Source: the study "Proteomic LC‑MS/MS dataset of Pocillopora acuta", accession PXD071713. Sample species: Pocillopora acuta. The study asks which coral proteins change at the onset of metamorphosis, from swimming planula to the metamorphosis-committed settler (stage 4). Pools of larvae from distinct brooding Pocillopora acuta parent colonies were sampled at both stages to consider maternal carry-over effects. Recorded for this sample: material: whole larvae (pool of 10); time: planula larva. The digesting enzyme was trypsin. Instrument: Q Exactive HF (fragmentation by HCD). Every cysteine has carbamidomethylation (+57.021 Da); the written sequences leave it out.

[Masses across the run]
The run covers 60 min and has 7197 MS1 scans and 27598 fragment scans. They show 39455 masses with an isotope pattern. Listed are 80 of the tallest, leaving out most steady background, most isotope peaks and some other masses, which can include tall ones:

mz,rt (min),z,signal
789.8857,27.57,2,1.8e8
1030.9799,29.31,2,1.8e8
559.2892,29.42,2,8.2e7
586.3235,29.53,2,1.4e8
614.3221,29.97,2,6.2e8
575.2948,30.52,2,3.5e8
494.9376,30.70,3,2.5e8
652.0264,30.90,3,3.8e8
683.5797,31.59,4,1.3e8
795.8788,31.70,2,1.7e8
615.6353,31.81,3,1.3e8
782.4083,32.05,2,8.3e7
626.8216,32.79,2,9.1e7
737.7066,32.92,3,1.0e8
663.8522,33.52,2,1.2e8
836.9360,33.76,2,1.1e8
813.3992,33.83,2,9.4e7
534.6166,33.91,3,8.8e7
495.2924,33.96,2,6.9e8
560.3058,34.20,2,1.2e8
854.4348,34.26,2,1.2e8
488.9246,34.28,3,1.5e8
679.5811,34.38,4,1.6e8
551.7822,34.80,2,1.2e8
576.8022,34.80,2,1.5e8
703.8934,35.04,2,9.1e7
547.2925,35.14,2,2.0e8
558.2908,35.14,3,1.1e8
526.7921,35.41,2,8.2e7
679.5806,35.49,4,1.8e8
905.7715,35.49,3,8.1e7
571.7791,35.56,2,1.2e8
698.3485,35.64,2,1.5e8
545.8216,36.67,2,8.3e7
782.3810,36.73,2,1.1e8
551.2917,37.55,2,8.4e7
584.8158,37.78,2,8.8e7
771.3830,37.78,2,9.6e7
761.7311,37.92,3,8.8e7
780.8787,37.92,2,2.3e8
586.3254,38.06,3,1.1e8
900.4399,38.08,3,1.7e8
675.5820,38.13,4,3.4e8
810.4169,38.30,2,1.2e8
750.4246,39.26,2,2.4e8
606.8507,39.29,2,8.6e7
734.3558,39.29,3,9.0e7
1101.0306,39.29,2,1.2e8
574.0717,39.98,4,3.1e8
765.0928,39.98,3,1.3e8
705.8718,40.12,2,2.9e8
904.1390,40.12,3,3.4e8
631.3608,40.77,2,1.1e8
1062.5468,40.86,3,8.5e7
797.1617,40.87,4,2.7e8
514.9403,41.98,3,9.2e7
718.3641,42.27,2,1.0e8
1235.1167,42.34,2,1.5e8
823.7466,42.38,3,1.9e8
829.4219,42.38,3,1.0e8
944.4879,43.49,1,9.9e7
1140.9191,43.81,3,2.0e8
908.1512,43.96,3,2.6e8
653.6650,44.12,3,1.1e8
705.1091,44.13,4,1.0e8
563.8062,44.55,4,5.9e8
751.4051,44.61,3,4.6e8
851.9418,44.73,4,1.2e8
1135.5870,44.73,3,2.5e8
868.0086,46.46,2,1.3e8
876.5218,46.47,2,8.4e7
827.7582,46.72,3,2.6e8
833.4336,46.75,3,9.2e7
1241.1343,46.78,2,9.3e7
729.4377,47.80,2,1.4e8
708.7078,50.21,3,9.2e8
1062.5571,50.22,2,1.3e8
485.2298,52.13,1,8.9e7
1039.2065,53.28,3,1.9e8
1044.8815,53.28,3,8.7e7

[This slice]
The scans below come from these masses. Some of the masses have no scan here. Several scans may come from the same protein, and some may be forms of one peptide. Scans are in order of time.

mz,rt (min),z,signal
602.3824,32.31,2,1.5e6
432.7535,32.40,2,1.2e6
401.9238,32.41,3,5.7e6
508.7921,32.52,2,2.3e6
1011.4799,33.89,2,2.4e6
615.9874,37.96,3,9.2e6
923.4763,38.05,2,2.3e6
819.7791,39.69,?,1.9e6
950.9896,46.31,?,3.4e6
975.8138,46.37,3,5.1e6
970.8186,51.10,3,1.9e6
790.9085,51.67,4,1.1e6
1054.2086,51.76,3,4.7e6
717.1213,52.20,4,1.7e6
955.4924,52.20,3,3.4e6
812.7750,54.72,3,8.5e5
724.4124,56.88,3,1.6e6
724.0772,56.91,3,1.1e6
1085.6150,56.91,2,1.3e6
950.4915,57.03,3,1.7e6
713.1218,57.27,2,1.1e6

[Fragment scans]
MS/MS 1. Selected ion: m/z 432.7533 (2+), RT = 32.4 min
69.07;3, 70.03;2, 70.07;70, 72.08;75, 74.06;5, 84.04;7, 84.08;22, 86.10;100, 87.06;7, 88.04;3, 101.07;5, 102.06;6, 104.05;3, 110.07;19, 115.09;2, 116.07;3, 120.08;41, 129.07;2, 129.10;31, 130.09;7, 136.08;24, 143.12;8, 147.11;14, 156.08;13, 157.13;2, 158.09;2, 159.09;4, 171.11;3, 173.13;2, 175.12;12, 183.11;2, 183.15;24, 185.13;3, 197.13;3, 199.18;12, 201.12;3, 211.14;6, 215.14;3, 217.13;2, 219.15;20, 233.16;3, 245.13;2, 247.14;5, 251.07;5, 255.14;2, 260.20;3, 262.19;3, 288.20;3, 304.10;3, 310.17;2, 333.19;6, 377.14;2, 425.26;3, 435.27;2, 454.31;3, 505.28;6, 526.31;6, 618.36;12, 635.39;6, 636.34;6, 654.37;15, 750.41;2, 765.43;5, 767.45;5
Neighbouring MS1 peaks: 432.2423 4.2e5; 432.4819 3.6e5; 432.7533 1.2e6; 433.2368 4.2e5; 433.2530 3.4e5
Best match: PIQTHIR
Certainty: high
Other candidates: VFLATWK, very low
Peak assignments for the leading candidate: 86.10 immonium L/I, 70.07 immonium P, 183.15 a2+, 110.07 immonium H, 654.37 y5+, 175.12 y1+, 84.04 immonium Q-NH3, 211.14 b2+, 526.31 y4+, 101.07 immonium Q, 767.45 y6+, 74.06 immonium T, 425.26 y3+, 288.20 y2+, 158.09 y1-NH3+, 255.14 y4-NH3++

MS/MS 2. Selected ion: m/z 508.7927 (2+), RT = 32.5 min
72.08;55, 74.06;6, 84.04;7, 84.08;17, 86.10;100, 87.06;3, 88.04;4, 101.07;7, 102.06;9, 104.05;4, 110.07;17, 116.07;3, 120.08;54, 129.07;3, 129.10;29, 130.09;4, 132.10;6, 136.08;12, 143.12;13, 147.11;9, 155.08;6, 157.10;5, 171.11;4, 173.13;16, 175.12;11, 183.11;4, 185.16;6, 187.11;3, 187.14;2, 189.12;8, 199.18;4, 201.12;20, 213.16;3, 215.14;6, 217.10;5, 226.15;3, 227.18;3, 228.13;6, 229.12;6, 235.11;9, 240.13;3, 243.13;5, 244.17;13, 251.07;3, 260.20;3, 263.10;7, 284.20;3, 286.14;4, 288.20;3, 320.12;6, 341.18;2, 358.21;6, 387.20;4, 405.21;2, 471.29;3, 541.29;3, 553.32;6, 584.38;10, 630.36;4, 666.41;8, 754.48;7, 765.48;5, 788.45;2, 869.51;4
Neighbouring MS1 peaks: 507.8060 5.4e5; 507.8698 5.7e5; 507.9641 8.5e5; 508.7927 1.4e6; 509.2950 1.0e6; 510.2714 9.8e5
Best match: FDGILLNPK
Certainty: very high
Other candidates: -
Peak assignments: 86.10 immonium L/I, 120.08 immonium F, 129.10 y1-H2O+, 84.08 immonium K-NH3, 244.17 y2+, 584.38 y5+, 147.11 y1+, 235.11 a2+, 263.10 b2+, 754.48 y7+, 358.21 y3+, 320.12 b3+, 130.09 y1-NH3+, 88.04 immonium D, 869.51 y8+, 286.14 internal DGI, 471.29 y4+, 87.06 immonium N, 226.15 y2-H2O+, 284.20 internal GIL, 341.18 y3-NH3+
Looks chimeric with: AGVIESSLVLHQLR, 3+, precursor 507.96. Ions: 129.07 b2+, 175.12 y1+, 228.13 b3+, 288.20 y2+, 553.32 y4+, 666.41 y5+, 765.48 y6+

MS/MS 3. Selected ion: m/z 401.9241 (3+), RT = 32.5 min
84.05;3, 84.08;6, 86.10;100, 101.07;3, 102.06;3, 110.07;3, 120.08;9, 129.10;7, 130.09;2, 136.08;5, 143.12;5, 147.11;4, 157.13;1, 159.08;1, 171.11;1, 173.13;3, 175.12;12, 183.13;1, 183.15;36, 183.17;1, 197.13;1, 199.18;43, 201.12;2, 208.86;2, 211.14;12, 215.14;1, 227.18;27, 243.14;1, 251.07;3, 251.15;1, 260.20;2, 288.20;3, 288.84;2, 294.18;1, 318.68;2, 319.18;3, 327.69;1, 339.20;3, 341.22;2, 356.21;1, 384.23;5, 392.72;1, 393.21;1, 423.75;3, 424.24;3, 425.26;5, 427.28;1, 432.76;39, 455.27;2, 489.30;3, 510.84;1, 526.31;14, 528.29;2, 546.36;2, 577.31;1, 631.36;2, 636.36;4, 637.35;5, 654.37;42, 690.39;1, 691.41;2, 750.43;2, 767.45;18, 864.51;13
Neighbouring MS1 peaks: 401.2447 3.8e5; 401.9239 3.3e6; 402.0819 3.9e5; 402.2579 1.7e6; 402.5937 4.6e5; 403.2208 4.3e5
Relative to scan 1, this peptide measures about 339.26 Da heavier. The two peak together, so the shorter may have broken off the longer in the ion source. The peaks in common include scan 1's y1+, y2+, y3+, y4+, y5+ and y6+.
Best match: LLIPIQTHIR
Certainty: very high
Other candidates: -
Peak assignments: 86.10 immonium L/I, 199.18 a2+, 654.37 y5+, 432.76 y7++, 183.15 internal IP-CO, 227.18 b2+, 767.45 y6+, 526.31 y4+, 864.51 y7+, 211.14 internal IP, 175.12 y1+, 637.35 y5-NH3+, 384.23 y6++, 425.26 y3+, 636.36 y5-H2O+, 101.07 immonium Q, 339.20 internal PIQ, 319.18 y5-NH3++, 423.75 y7-H2O++, 489.30 y8++, 84.05 immonium Q-NH3, 288.20 y2+, 110.07 immonium H, 424.24 y7-NH3++, 318.68 y5-H2O++, 288.84 y7+++, 750.43 y6-NH3+, 577.31 internal PIQTH, 327.69 y5++, 251.15 internal HI, 690.39 internal PIQTHI

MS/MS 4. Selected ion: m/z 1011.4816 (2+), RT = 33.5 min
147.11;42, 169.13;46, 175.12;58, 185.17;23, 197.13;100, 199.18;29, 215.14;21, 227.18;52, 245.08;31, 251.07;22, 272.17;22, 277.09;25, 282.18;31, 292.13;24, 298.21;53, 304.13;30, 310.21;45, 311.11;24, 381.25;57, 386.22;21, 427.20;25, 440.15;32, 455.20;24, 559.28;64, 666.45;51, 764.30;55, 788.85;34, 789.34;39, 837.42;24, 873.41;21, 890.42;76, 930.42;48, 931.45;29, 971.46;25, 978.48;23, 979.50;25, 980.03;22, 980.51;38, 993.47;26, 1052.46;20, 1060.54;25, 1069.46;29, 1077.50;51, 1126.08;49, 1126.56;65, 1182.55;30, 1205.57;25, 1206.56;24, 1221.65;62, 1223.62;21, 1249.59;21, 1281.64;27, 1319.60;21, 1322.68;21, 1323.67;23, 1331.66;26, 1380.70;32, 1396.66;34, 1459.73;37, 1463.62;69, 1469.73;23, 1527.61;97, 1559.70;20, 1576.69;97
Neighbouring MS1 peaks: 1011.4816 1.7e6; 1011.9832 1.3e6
Best match: YM[+15.9949]EIM[+15.9949]TPSSSYVQNLVK
Certainty: high
Other candidates: -
Peak assignments: 1221.65 y11+, 147.11 y1+, 440.15 b3+, 311.11 b2+, 1469.73 y13+, 1322.68 y12+

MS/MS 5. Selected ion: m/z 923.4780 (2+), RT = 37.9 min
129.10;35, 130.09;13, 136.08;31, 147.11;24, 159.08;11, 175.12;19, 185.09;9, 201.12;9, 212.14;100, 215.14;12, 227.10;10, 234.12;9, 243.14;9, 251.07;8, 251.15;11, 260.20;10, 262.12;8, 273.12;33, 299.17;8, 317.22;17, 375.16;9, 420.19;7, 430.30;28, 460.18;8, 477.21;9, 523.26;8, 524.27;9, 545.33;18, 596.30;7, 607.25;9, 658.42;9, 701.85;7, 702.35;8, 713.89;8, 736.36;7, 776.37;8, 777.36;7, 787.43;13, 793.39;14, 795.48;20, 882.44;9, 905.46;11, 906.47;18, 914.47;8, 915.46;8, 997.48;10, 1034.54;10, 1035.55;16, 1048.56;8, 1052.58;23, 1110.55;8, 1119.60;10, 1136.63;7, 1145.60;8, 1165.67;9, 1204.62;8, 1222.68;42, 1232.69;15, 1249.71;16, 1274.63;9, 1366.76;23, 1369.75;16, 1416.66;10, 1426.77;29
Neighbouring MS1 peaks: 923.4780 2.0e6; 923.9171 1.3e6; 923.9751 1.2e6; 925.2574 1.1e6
Best match: TGNFGFGIQEHIDLGIK
Certainty: very high
Other candidates: -
Peak assignments: 1222.68 y11+, 129.10 y1-H2O+, 273.12 b3+, 1426.77 y13+, 430.30 y4+, 147.11 y1+, 1052.58 y9+, 795.48 y7+, 545.33 y5+, 317.22 y3+, 1035.55 y9-NH3+, 1369.75 y12+, 787.43 y14++, 130.09 y1-NH3+, 251.15 internal HI, 159.08 b2+, 1416.66 b13+, 260.20 y2+, 658.42 y6+, 607.25 b6-NH3+, 1165.67 y10+, 234.12 internal NF-CO, 477.21 b5+, 776.37 b8-H2O+, 713.89 y13++, 299.17 internal GIQ, 460.18 b5-NH3+, 914.47 precursor-H2O++, 262.12 internal NF, 420.19 b4+, 777.36 b8-NH3+

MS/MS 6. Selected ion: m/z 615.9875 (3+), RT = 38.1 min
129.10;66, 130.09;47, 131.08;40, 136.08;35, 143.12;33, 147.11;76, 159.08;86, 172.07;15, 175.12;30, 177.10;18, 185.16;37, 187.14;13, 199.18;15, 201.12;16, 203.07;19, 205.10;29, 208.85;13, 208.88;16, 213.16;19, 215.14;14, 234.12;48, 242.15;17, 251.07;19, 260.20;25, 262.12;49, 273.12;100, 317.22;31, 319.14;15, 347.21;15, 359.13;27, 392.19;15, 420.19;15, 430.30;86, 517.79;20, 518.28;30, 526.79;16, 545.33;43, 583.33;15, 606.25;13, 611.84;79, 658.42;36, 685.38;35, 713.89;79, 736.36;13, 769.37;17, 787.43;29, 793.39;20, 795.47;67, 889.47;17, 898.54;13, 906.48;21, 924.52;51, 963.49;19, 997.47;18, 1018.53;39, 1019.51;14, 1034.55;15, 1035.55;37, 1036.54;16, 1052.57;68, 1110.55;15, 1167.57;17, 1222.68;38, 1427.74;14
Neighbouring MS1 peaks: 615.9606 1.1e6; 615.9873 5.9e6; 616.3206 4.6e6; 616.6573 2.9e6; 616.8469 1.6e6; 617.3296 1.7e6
The same neutral mass as scan 5, in a different charge state and at about the same time. Recurring here: that scan's y4+, y5+, y6+, y7+, y9+, y11+, y13++ and y14++.
Best match: TGNFGFGIQEHIDLGIK
Certainty: very high
Other candidates: -
Peak assignments: 273.12 b3+, 430.30 y4+, 159.08 b2+, 713.89 y13++, 611.84 y11++, 147.11 y1+, 1052.57 y9+, 795.47 y7+, 129.10 y1-H2O+, 924.52 y8+, 262.12 internal NF, 234.12 internal NF-CO, 130.09 y1-NH3+, 545.33 y5+, 131.08 a2+, 1222.68 y11+, 1035.55 y9-NH3+, 658.42 y6+, 685.38 y12++, 317.22 y3+, 518.28 y9-NH3++, 205.10 internal FG, 787.43 y14++, 260.20 y2+, 177.10 internal FG-CO, 242.15 internal IQ, 526.79 y9++, 392.19 a4+, 172.07 internal GN, 319.14 internal GNF, 420.19 b4+, 583.33 y10++

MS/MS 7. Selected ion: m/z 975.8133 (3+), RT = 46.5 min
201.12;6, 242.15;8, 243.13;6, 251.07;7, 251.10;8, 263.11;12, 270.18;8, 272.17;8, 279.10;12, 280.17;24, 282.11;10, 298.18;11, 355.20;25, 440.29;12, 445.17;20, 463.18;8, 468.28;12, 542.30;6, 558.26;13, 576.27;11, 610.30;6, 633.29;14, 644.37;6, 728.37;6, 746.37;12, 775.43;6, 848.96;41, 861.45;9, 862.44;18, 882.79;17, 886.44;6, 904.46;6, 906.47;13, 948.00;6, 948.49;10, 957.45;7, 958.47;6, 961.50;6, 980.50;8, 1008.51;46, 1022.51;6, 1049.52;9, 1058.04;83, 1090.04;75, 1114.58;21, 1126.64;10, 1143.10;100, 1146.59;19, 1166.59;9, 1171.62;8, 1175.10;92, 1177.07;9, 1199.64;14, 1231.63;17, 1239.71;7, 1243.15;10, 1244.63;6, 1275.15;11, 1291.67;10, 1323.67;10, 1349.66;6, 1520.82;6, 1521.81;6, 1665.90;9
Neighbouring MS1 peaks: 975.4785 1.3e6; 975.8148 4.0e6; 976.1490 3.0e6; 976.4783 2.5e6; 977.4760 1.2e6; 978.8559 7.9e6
Best match: YDPSIGIYGM[+15.9949]DFYVVLGRPGFSVAER as its M+1 isotope
Certainty: high
Other candidates: -
Peak assignments: 1143.10 y21-CH4SO++, 1175.10 y21++, 1058.04 y19-CH4SO++, 1090.04 y19++, 1008.51 y18++, 848.96 y15++, 355.20 internal PSIG, 280.17 internal PSI-H2O, 1114.58 y20-CH4SO++, 445.17 b4-H2O+, 1146.59 y20++, 862.44 y8+, 1231.63 y22++, 882.79 y24+++, 1199.64 y22-CH4SO++, 633.29 b6+, 558.26 b5-H2O+, 906.47 y16++, 279.10 b2+, 746.37 b7+, 468.28 internal PSIGI, 298.18 internal PSI, 576.27 b5+, 1275.15 y23++, 1323.67 y24++, 1243.15 y23-CH4SO++, 1291.67 y24-CH4SO++, 1166.59 y21-NH3++, 1171.62 y11-NH3+, 463.18 b4+, 270.18 internal VLG, 251.10 a2+, 728.37 b7-H2O+, 201.12 internal SI, 775.43 y14++, 644.37 y12++

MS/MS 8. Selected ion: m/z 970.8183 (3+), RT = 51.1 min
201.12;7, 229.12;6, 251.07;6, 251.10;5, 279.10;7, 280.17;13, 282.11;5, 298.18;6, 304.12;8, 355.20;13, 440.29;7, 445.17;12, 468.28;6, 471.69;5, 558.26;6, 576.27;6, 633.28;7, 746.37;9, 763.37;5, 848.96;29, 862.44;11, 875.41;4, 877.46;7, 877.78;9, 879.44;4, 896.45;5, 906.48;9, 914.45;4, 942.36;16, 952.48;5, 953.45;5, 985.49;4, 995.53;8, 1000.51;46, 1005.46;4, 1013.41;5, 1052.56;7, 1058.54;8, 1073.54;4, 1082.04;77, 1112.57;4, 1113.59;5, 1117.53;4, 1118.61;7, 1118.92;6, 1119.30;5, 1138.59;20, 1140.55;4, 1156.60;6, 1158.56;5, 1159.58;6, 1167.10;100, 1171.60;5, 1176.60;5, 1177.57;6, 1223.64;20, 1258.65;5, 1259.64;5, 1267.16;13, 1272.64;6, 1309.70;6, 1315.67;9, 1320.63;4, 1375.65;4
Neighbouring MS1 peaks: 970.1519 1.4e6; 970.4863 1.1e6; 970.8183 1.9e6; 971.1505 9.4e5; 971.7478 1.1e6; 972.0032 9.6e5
Best match: YDPSIGIYGMDFYVVLGRPGFSVAER as its M+2 isotope
Certainty: high
Other candidates: -
Peak assignments: 1167.10 y21++, 1082.04 y19++, 1000.51 y18++, 848.96 y15++, 1138.59 y20++, 1223.64 y22++, 355.20 internal PSIG, 1267.16 y23++, 280.17 internal PSI-H2O, 445.17 b4-H2O+, 862.44 y8+, 906.48 y16++, 1315.67 y24++, 746.37 b7+, 1058.54 y10-NH3+, 279.10 b2+, 877.46 y24+++, 201.12 internal SI, 633.28 b6+, 298.18 internal PSI, 576.27 b5+, 468.28 internal PSIGI, 558.26 b5-H2O+, 1258.65 y23-NH3++, 1158.56 y21-NH3++, 251.10 a2+, 1073.54 y19-NH3++

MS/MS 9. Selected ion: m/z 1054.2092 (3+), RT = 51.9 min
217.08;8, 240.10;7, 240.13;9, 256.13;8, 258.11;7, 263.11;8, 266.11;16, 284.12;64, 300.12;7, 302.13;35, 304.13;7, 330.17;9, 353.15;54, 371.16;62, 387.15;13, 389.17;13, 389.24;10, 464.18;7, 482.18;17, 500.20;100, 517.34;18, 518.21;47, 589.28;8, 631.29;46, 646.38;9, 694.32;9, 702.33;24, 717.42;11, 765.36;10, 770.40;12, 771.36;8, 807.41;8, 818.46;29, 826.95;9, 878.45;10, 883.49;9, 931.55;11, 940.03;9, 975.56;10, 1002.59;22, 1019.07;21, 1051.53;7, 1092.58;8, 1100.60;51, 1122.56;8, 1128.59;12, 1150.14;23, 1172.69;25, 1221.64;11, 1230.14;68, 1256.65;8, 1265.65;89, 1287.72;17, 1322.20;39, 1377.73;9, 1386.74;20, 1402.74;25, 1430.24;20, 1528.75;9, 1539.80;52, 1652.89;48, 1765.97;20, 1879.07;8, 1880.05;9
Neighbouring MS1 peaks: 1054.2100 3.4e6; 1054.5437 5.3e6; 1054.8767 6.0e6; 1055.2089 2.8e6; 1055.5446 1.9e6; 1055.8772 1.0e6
Best match: [+42.0106]-ASTSELACVYSALILHDDGIAITAEKIEK
Certainty: very high
Other candidates: -
Peak assignments: 500.20 b5-H2O+, 1265.65 y23++, 1230.14 y22++, 284.12 b3-H2O+, 371.16 b4-H2O+, 1539.80 y14+, 1100.60 y20++, 1652.89 y15+, 518.21 b5+, 631.29 b6+, 1322.20 y24++, 302.13 b3+, 818.46 y7+, 1402.74 y13+, 1172.69 y11+, 702.33 b7+, 1150.14 y21++, 1002.59 y9+, 1019.07 y19++, 1430.24 y26++, 1386.74 y25++, 1765.97 y16+, 517.34 y4+, 1287.72 y12+, 389.17 b4+, 770.40 y14++, 931.55 y8+, 1221.64 y22-NH3++, 717.42 y6+, 389.24 y3+, 975.56 y18++, 940.03 y17++, 330.17 internal SEL, 883.49 y16++, 826.95 y15++, 1377.73 y25-H2O++, 646.38 y5+, 1256.65 y23-H2O++, 217.08 internal SE, 1879.07 y17+

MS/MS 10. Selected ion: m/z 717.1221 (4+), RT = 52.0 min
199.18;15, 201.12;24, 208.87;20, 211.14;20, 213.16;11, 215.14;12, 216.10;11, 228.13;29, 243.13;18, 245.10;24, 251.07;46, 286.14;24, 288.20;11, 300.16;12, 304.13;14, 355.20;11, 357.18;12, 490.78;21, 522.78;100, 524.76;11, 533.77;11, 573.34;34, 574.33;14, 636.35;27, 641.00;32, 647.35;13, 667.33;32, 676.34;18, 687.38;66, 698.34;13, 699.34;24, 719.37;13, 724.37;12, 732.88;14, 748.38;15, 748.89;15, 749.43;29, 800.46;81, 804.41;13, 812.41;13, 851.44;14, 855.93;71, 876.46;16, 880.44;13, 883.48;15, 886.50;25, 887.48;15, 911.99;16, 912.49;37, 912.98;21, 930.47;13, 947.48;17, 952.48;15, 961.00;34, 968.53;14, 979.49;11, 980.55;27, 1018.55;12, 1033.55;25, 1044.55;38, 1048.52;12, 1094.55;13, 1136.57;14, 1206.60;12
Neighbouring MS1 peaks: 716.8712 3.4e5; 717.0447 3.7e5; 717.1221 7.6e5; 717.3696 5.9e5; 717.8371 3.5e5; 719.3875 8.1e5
Best match: LGDPAEFGHLVQSIIENPM[+15.9949]LNGEVIR as its M+1 isotope
Certainty: high
Other candidates: -
Peak assignments: 522.78 y9++, 800.46 y7+, 687.38 y6+, 1044.55 y9+, 573.34 y5+, 667.33 b13-H2O++, 980.55 y9-CH4SO+, 286.14 b3+, 490.78 y9-CH4SO++, 676.34 b13++, 748.89 y13-NH3++, 732.88 b14++, 1136.57 b11+, 930.47 y8-NH3+, 804.41 y21+++, 357.18 internal IEN, 724.37 b14-NH3++, 288.20 y2+

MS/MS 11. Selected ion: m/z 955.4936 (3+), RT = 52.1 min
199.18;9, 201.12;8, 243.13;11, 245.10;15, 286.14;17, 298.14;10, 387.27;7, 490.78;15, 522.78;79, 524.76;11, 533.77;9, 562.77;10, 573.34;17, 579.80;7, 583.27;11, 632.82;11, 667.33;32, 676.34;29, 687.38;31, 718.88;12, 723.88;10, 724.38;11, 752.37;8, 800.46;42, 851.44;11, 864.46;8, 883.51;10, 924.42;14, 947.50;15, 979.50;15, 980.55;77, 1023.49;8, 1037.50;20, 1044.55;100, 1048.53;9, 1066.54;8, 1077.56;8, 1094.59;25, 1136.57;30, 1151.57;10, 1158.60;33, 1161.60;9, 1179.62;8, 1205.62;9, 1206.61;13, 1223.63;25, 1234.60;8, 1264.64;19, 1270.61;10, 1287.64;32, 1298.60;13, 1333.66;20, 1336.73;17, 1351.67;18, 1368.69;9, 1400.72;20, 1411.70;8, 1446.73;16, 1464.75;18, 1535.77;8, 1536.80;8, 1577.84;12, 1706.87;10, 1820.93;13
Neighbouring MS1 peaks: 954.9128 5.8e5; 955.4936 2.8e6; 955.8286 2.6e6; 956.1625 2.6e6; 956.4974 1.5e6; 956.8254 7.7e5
Best match: LGDPAEFGHLVQSIIENPM[+15.9949]LNGEVIR
Certainty: very high
Other candidates: -
Peak assignments: 1044.55 y9+, 522.78 y9++, 980.55 y9-CH4SO+, 800.46 y7+, 1158.60 y10+, 667.33 b13-H2O++, 1287.64 y11+, 687.38 y6+, 1136.57 b11+, 676.34 b13++, 1223.63 y11-CH4SO+, 1094.59 y10-CH4SO+, 1400.72 y12+, 1333.66 b13-H2O+, 1037.50 b10+, 1264.64 b12+, 1464.75 b14+, 1351.67 b13+, 1336.73 y12-CH4SO+, 286.14 b3+, 573.34 y5+, 1446.73 b14-H2O+, 490.78 y9-CH4SO++, 947.50 y8+, 245.10 internal PM[+15.9949], 924.42 b9+, 1820.93 b17+, 1577.84 b15+, 243.13 internal IE, 632.82 b12++, 724.38 b14-H2O++ isotope, 583.27 b6+, 1706.87 b16+, 298.14 internal PAE, 1270.61 y11-NH3+, 723.88 b14-H2O++, 201.12 internal SI, 579.80 y10++, 387.27 y3+

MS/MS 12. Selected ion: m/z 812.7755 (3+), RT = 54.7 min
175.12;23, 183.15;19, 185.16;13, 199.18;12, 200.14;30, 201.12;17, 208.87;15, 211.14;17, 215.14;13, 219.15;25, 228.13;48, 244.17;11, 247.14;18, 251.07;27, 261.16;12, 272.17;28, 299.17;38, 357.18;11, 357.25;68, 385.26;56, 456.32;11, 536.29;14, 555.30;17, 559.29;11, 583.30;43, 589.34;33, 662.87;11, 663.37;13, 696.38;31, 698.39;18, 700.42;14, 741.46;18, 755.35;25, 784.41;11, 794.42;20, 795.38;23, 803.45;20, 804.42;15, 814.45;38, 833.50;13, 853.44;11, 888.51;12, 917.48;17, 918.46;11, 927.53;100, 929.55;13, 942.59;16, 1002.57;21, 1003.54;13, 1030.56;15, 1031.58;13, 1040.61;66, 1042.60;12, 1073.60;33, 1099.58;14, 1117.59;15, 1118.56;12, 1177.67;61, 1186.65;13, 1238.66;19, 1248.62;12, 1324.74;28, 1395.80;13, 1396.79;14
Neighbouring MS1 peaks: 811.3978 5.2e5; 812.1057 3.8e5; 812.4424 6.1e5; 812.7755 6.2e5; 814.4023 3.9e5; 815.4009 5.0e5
Best match: FVADKDQLLSMIANFGEVVPIK as its M+2 isotope
Certainty: very high
Other candidates: -
Peak assignments: 357.25 y3+, 299.17 internal IAN, 1073.60 y10+, 219.15 a2+, 1002.57 y9+, 741.46 y7+, 247.14 b2+, 917.48 b8+, 1030.56 b9+, 1117.59 b10+, 1099.58 b10-H2O+, 888.51 y8+, 1248.62 b11+, 456.32 y4+, 559.29 b10++, 357.18 internal DQL

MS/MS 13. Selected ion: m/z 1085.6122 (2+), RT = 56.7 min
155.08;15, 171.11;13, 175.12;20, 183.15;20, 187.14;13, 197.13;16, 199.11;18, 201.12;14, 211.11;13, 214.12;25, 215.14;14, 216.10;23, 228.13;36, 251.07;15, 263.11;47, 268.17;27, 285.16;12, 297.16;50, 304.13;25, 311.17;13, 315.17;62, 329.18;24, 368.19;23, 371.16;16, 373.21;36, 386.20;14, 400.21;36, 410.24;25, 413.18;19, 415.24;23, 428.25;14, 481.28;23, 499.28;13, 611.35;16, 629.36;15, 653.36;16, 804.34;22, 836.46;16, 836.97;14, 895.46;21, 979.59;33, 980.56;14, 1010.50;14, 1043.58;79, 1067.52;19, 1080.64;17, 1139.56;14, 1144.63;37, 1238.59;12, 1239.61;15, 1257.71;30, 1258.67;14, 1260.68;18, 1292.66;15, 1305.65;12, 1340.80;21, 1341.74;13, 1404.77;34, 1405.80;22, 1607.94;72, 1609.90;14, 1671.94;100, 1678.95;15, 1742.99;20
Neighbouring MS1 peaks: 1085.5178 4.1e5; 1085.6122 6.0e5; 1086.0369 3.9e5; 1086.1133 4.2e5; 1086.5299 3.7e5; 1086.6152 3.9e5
Best match: VNTIAPGLFLTPLLM[+15.9949]SLPEK
Certainty: very high
Other candidates: -
Peak assignments: 1671.94 y15+, 1043.58 y9+, 1607.94 y15-CH4SO+, 315.17 b3+, 297.16 b3-H2O+, 1144.63 y10+, 373.21 y3+, 1404.77 y12+, 979.59 y9-CH4SO+, 1257.71 y11+, 268.17 internal PGL, 410.24 b4-H2O+, 214.12 b2+, 329.18 internal NTI, 415.24 internal PGLF, 481.28 b5-H2O+, 1742.99 y16+, 836.46 y15++, 653.36 b7+, 629.36 y11++, 428.25 b4+, 311.17 internal NTI-H2O, 499.28 b5+

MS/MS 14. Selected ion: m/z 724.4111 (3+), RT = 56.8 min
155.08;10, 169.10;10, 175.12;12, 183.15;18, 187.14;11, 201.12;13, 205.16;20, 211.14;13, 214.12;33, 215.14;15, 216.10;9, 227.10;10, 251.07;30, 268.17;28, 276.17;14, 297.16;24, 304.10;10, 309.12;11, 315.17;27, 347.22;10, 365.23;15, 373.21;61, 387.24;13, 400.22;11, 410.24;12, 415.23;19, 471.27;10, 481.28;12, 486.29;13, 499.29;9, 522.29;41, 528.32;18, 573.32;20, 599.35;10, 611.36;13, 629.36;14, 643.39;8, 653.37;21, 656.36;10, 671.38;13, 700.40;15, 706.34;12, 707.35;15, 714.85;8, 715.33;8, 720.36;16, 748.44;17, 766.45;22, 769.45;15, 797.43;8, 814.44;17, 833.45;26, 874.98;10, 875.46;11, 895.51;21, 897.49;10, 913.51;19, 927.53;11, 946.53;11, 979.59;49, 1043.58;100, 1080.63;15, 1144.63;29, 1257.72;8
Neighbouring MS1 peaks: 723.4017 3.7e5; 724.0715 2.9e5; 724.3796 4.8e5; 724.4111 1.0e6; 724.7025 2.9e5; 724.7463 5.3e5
Best match: VNTIAPGLFLTPLLM[+15.9949]SLPEK as its M+1 isotope
Certainty: very high
Other candidates: -
Peak assignments: 1043.58 y9+, 373.21 y3+, 979.59 y9-CH4SO+, 522.29 y9++, 214.12 b2+, 1144.63 y10+, 268.17 internal PGL, 315.17 b3+, 833.45 y7+, 297.16 b3-H2O+, 766.45 b8+, 895.51 b9-H2O+, 653.37 b7+, 573.32 y5+, 913.51 b9+, 415.23 internal PGLF, 528.32 internal PGLFL, 183.15 internal PL-CO, 748.44 b8-H2O+, 720.36 y6+, 769.45 y7-CH4SO+, 1080.63 y10-CH4SO+, 215.14 internal TI, 629.36 y11++, 211.14 internal PL, 486.29 y4+, 671.38 internal PLLM[+15.9949]SL, 201.12 internal SL, 410.24 b4-H2O+, 481.28 b5-H2O+, 187.14 internal TI-CO, 946.53 y8+, 400.22 internal NTIA, 656.36 y6-CH4SO+, 155.08 internal PG, 227.10 internal PE, 169.10 internal AP, 216.10 internal NT, 499.29 b5+, 1257.72 y11+

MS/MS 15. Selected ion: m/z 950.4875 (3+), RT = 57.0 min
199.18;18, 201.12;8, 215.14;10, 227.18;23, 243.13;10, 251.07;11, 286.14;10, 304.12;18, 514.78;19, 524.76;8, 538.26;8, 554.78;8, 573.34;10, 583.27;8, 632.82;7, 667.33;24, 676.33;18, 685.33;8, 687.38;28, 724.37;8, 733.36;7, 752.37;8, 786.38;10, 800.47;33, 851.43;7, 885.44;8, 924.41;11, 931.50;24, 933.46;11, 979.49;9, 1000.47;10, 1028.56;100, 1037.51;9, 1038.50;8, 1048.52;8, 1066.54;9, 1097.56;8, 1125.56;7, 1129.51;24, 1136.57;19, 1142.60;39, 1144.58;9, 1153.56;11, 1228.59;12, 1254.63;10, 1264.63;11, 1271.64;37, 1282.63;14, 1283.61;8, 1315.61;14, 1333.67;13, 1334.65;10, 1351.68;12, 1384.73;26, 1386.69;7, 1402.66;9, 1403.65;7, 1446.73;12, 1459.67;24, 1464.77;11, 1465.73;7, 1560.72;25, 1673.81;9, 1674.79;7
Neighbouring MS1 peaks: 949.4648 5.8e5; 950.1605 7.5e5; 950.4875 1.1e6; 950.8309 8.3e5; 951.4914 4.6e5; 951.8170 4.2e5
Best match: LGDPAEFGHLVQSIIENPMLNGEVIR as its M+1 isotope
Certainty: very high
Other candidates: -
Peak assignments: 1028.56 y9+, 1142.60 y10+, 1271.64 y11+, 800.47 y7+, 687.38 y6+, 1384.73 y12+, 931.50 y8+, 667.33 b13-H2O++, 227.18 internal II, 514.78 y9++, 1136.57 b11+, 199.18 internal II-CO, 676.33 b13++, 1333.67 b13-H2O+, 1351.68 b13+, 1446.73 b14-H2O+, 924.41 b9+, 1464.77 b14+, 1264.63 b12+, 215.14 internal IE-CO, 1254.63 y11-NH3+, 573.34 y5+, 1334.65 b13-NH3+, 243.13 internal IE, 286.14 b3+, 1037.51 b10+, 201.12 internal SI, 724.37 b14-NH3++, 583.27 b6+, 632.82 b12++, 1125.56 y10-NH3+

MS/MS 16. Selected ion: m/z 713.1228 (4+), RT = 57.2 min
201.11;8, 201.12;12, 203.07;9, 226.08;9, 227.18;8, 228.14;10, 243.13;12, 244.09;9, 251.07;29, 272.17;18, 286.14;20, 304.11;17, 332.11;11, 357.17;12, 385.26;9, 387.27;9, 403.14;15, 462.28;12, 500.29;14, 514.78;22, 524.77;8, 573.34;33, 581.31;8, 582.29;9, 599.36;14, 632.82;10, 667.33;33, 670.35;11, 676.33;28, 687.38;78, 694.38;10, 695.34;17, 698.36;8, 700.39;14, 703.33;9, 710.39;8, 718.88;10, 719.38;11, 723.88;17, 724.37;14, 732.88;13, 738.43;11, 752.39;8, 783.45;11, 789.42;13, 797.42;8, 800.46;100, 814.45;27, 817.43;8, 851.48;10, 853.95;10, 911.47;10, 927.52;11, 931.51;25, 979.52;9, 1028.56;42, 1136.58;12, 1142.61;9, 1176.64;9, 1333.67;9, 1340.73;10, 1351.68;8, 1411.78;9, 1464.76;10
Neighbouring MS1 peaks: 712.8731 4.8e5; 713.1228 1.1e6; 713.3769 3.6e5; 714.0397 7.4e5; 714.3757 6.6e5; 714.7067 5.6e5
Best match: LGDPAEFGHLVQSIIENPMLNGEVIR as its M+1 isotope
Certainty: very high
Other candidates: -
Peak assignments: 800.46 y7+, 687.38 y6+, 1028.56 y9+, 667.33 b13-H2O++, 573.34 y5+, 676.33 b13++, 931.51 y8+, 514.78 y9++, 286.14 b3+, 723.88 b14-H2O++, 724.37 b14-NH3++, 789.42 b15++, 732.88 b14++, 201.12 internal SI, 243.13 internal IE, 1136.58 b11+, 783.45 y7-NH3+, 670.35 y6-NH3+, 632.82 b12++, 1464.76 b14+, 853.95 b16++, 228.14 internal VQ, 244.09 internal EN, 226.08 internal EN-H2O, 387.27 y3+, 1333.67 b13-H2O+, 1142.61 y10+, 1351.68 b13+, 227.18 internal II

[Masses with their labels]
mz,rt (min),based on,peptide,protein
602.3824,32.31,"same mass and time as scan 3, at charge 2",LLIPIQTHIR,COX2
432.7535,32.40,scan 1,PIQTHIR,COX2
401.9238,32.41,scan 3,LLIPIQTHIR,COX2
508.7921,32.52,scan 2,FDGILLNPK,60S ribosomal protein L11 (A0A3M6U2Z8)
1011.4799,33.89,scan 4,YM[+15.9949]EIM[+15.9949]TPSSSYVQNLVK,AP complex subunit beta (A0A3M6TNX4)
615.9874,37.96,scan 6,TGNFGFGIQEHIDLGIK,60S ribosomal protein L11 (A0A3M6U2Z8)
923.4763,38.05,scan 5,TGNFGFGIQEHIDLGIK,60S ribosomal protein L11 (A0A3M6U2Z8)
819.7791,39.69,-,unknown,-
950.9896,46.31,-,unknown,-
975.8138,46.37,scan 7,YDPSIGIYGM[+15.9949]DFYVVLGRPGFSVAER as its M+1 isotope,a variant or close relative of 60S ribosomal protein L11 (A0A3M6U2Z8)
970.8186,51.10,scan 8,YDPSIGIYGMDFYVVLGRPGFSVAER as its M+2 isotope,a variant or close relative of 60S ribosomal protein L11 (A0A3M6U2Z8)
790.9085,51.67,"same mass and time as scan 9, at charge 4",[+42.0106]-ASTSELACVYSALILHDDGIAITAEKIEK,Large ribosomal subunit protein P1 (A0A3M6U316)
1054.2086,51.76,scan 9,[+42.0106]-ASTSELACVYSALILHDDGIAITAEKIEK,Large ribosomal subunit protein P1 (A0A3M6U316)
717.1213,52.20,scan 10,LGDPAEFGHLVQSIIENPM[+15.9949]LNGEVIR as its M+1 isotope,3-hydroxyacyl-CoA dehydrogenase type-2 (A0AAU9WTR0)
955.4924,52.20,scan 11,LGDPAEFGHLVQSIIENPM[+15.9949]LNGEVIR,3-hydroxyacyl-CoA dehydrogenase type-2 (A0AAU9WTR0)
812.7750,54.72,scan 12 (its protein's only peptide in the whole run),FVADKDQLLSMIANFGEVVPIK as its M+2 isotope,CUE domain-containing protein (A0AAU9X238) (rests on one peptide)
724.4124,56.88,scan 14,VNTIAPGLFLTPLLM[+15.9949]SLPEK as its M+1 isotope,3-hydroxyacyl-CoA dehydrogenase type-2 (A0AAU9WTR0)
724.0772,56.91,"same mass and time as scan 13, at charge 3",VNTIAPGLFLTPLLM[+15.9949]SLPEK,3-hydroxyacyl-CoA dehydrogenase type-2 (A0AAU9WTR0)
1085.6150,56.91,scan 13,VNTIAPGLFLTPLLM[+15.9949]SLPEK,3-hydroxyacyl-CoA dehydrogenase type-2 (A0AAU9WTR0)
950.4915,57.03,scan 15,LGDPAEFGHLVQSIIENPMLNGEVIR as its M+1 isotope,3-hydroxyacyl-CoA dehydrogenase type-2 (A0AAU9WTR0)
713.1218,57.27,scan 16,LGDPAEFGHLVQSIIENPMLNGEVIR as its M+1 isotope,3-hydroxyacyl-CoA dehydrogenase type-2 (A0AAU9WTR0)

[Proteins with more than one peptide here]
- Scans 1 and 3: 2 peptides of Cytochrome c oxidase subunit 2 (COX2, B5L5K8, Pocillopora damicornis). These scans cover residues 188-197 of its 278 residues.
- Scans 2, 5, 6, 7 and 8: 3 peptides of 60S ribosomal protein L11 (pdam_00002676, A0A3M6U2Z8, Pocillopora damicornis) or of its close relatives.
- Scans 10, 11, 13, 14, 15 and 16: 2 peptides of 3-hydroxyacyl-CoA dehydrogenase type-2 (PMEA_00012154, A0AAU9WTR0, Pocillopora meandrina). These scans cover residues 188-207 and 222-247 of its 256 residues.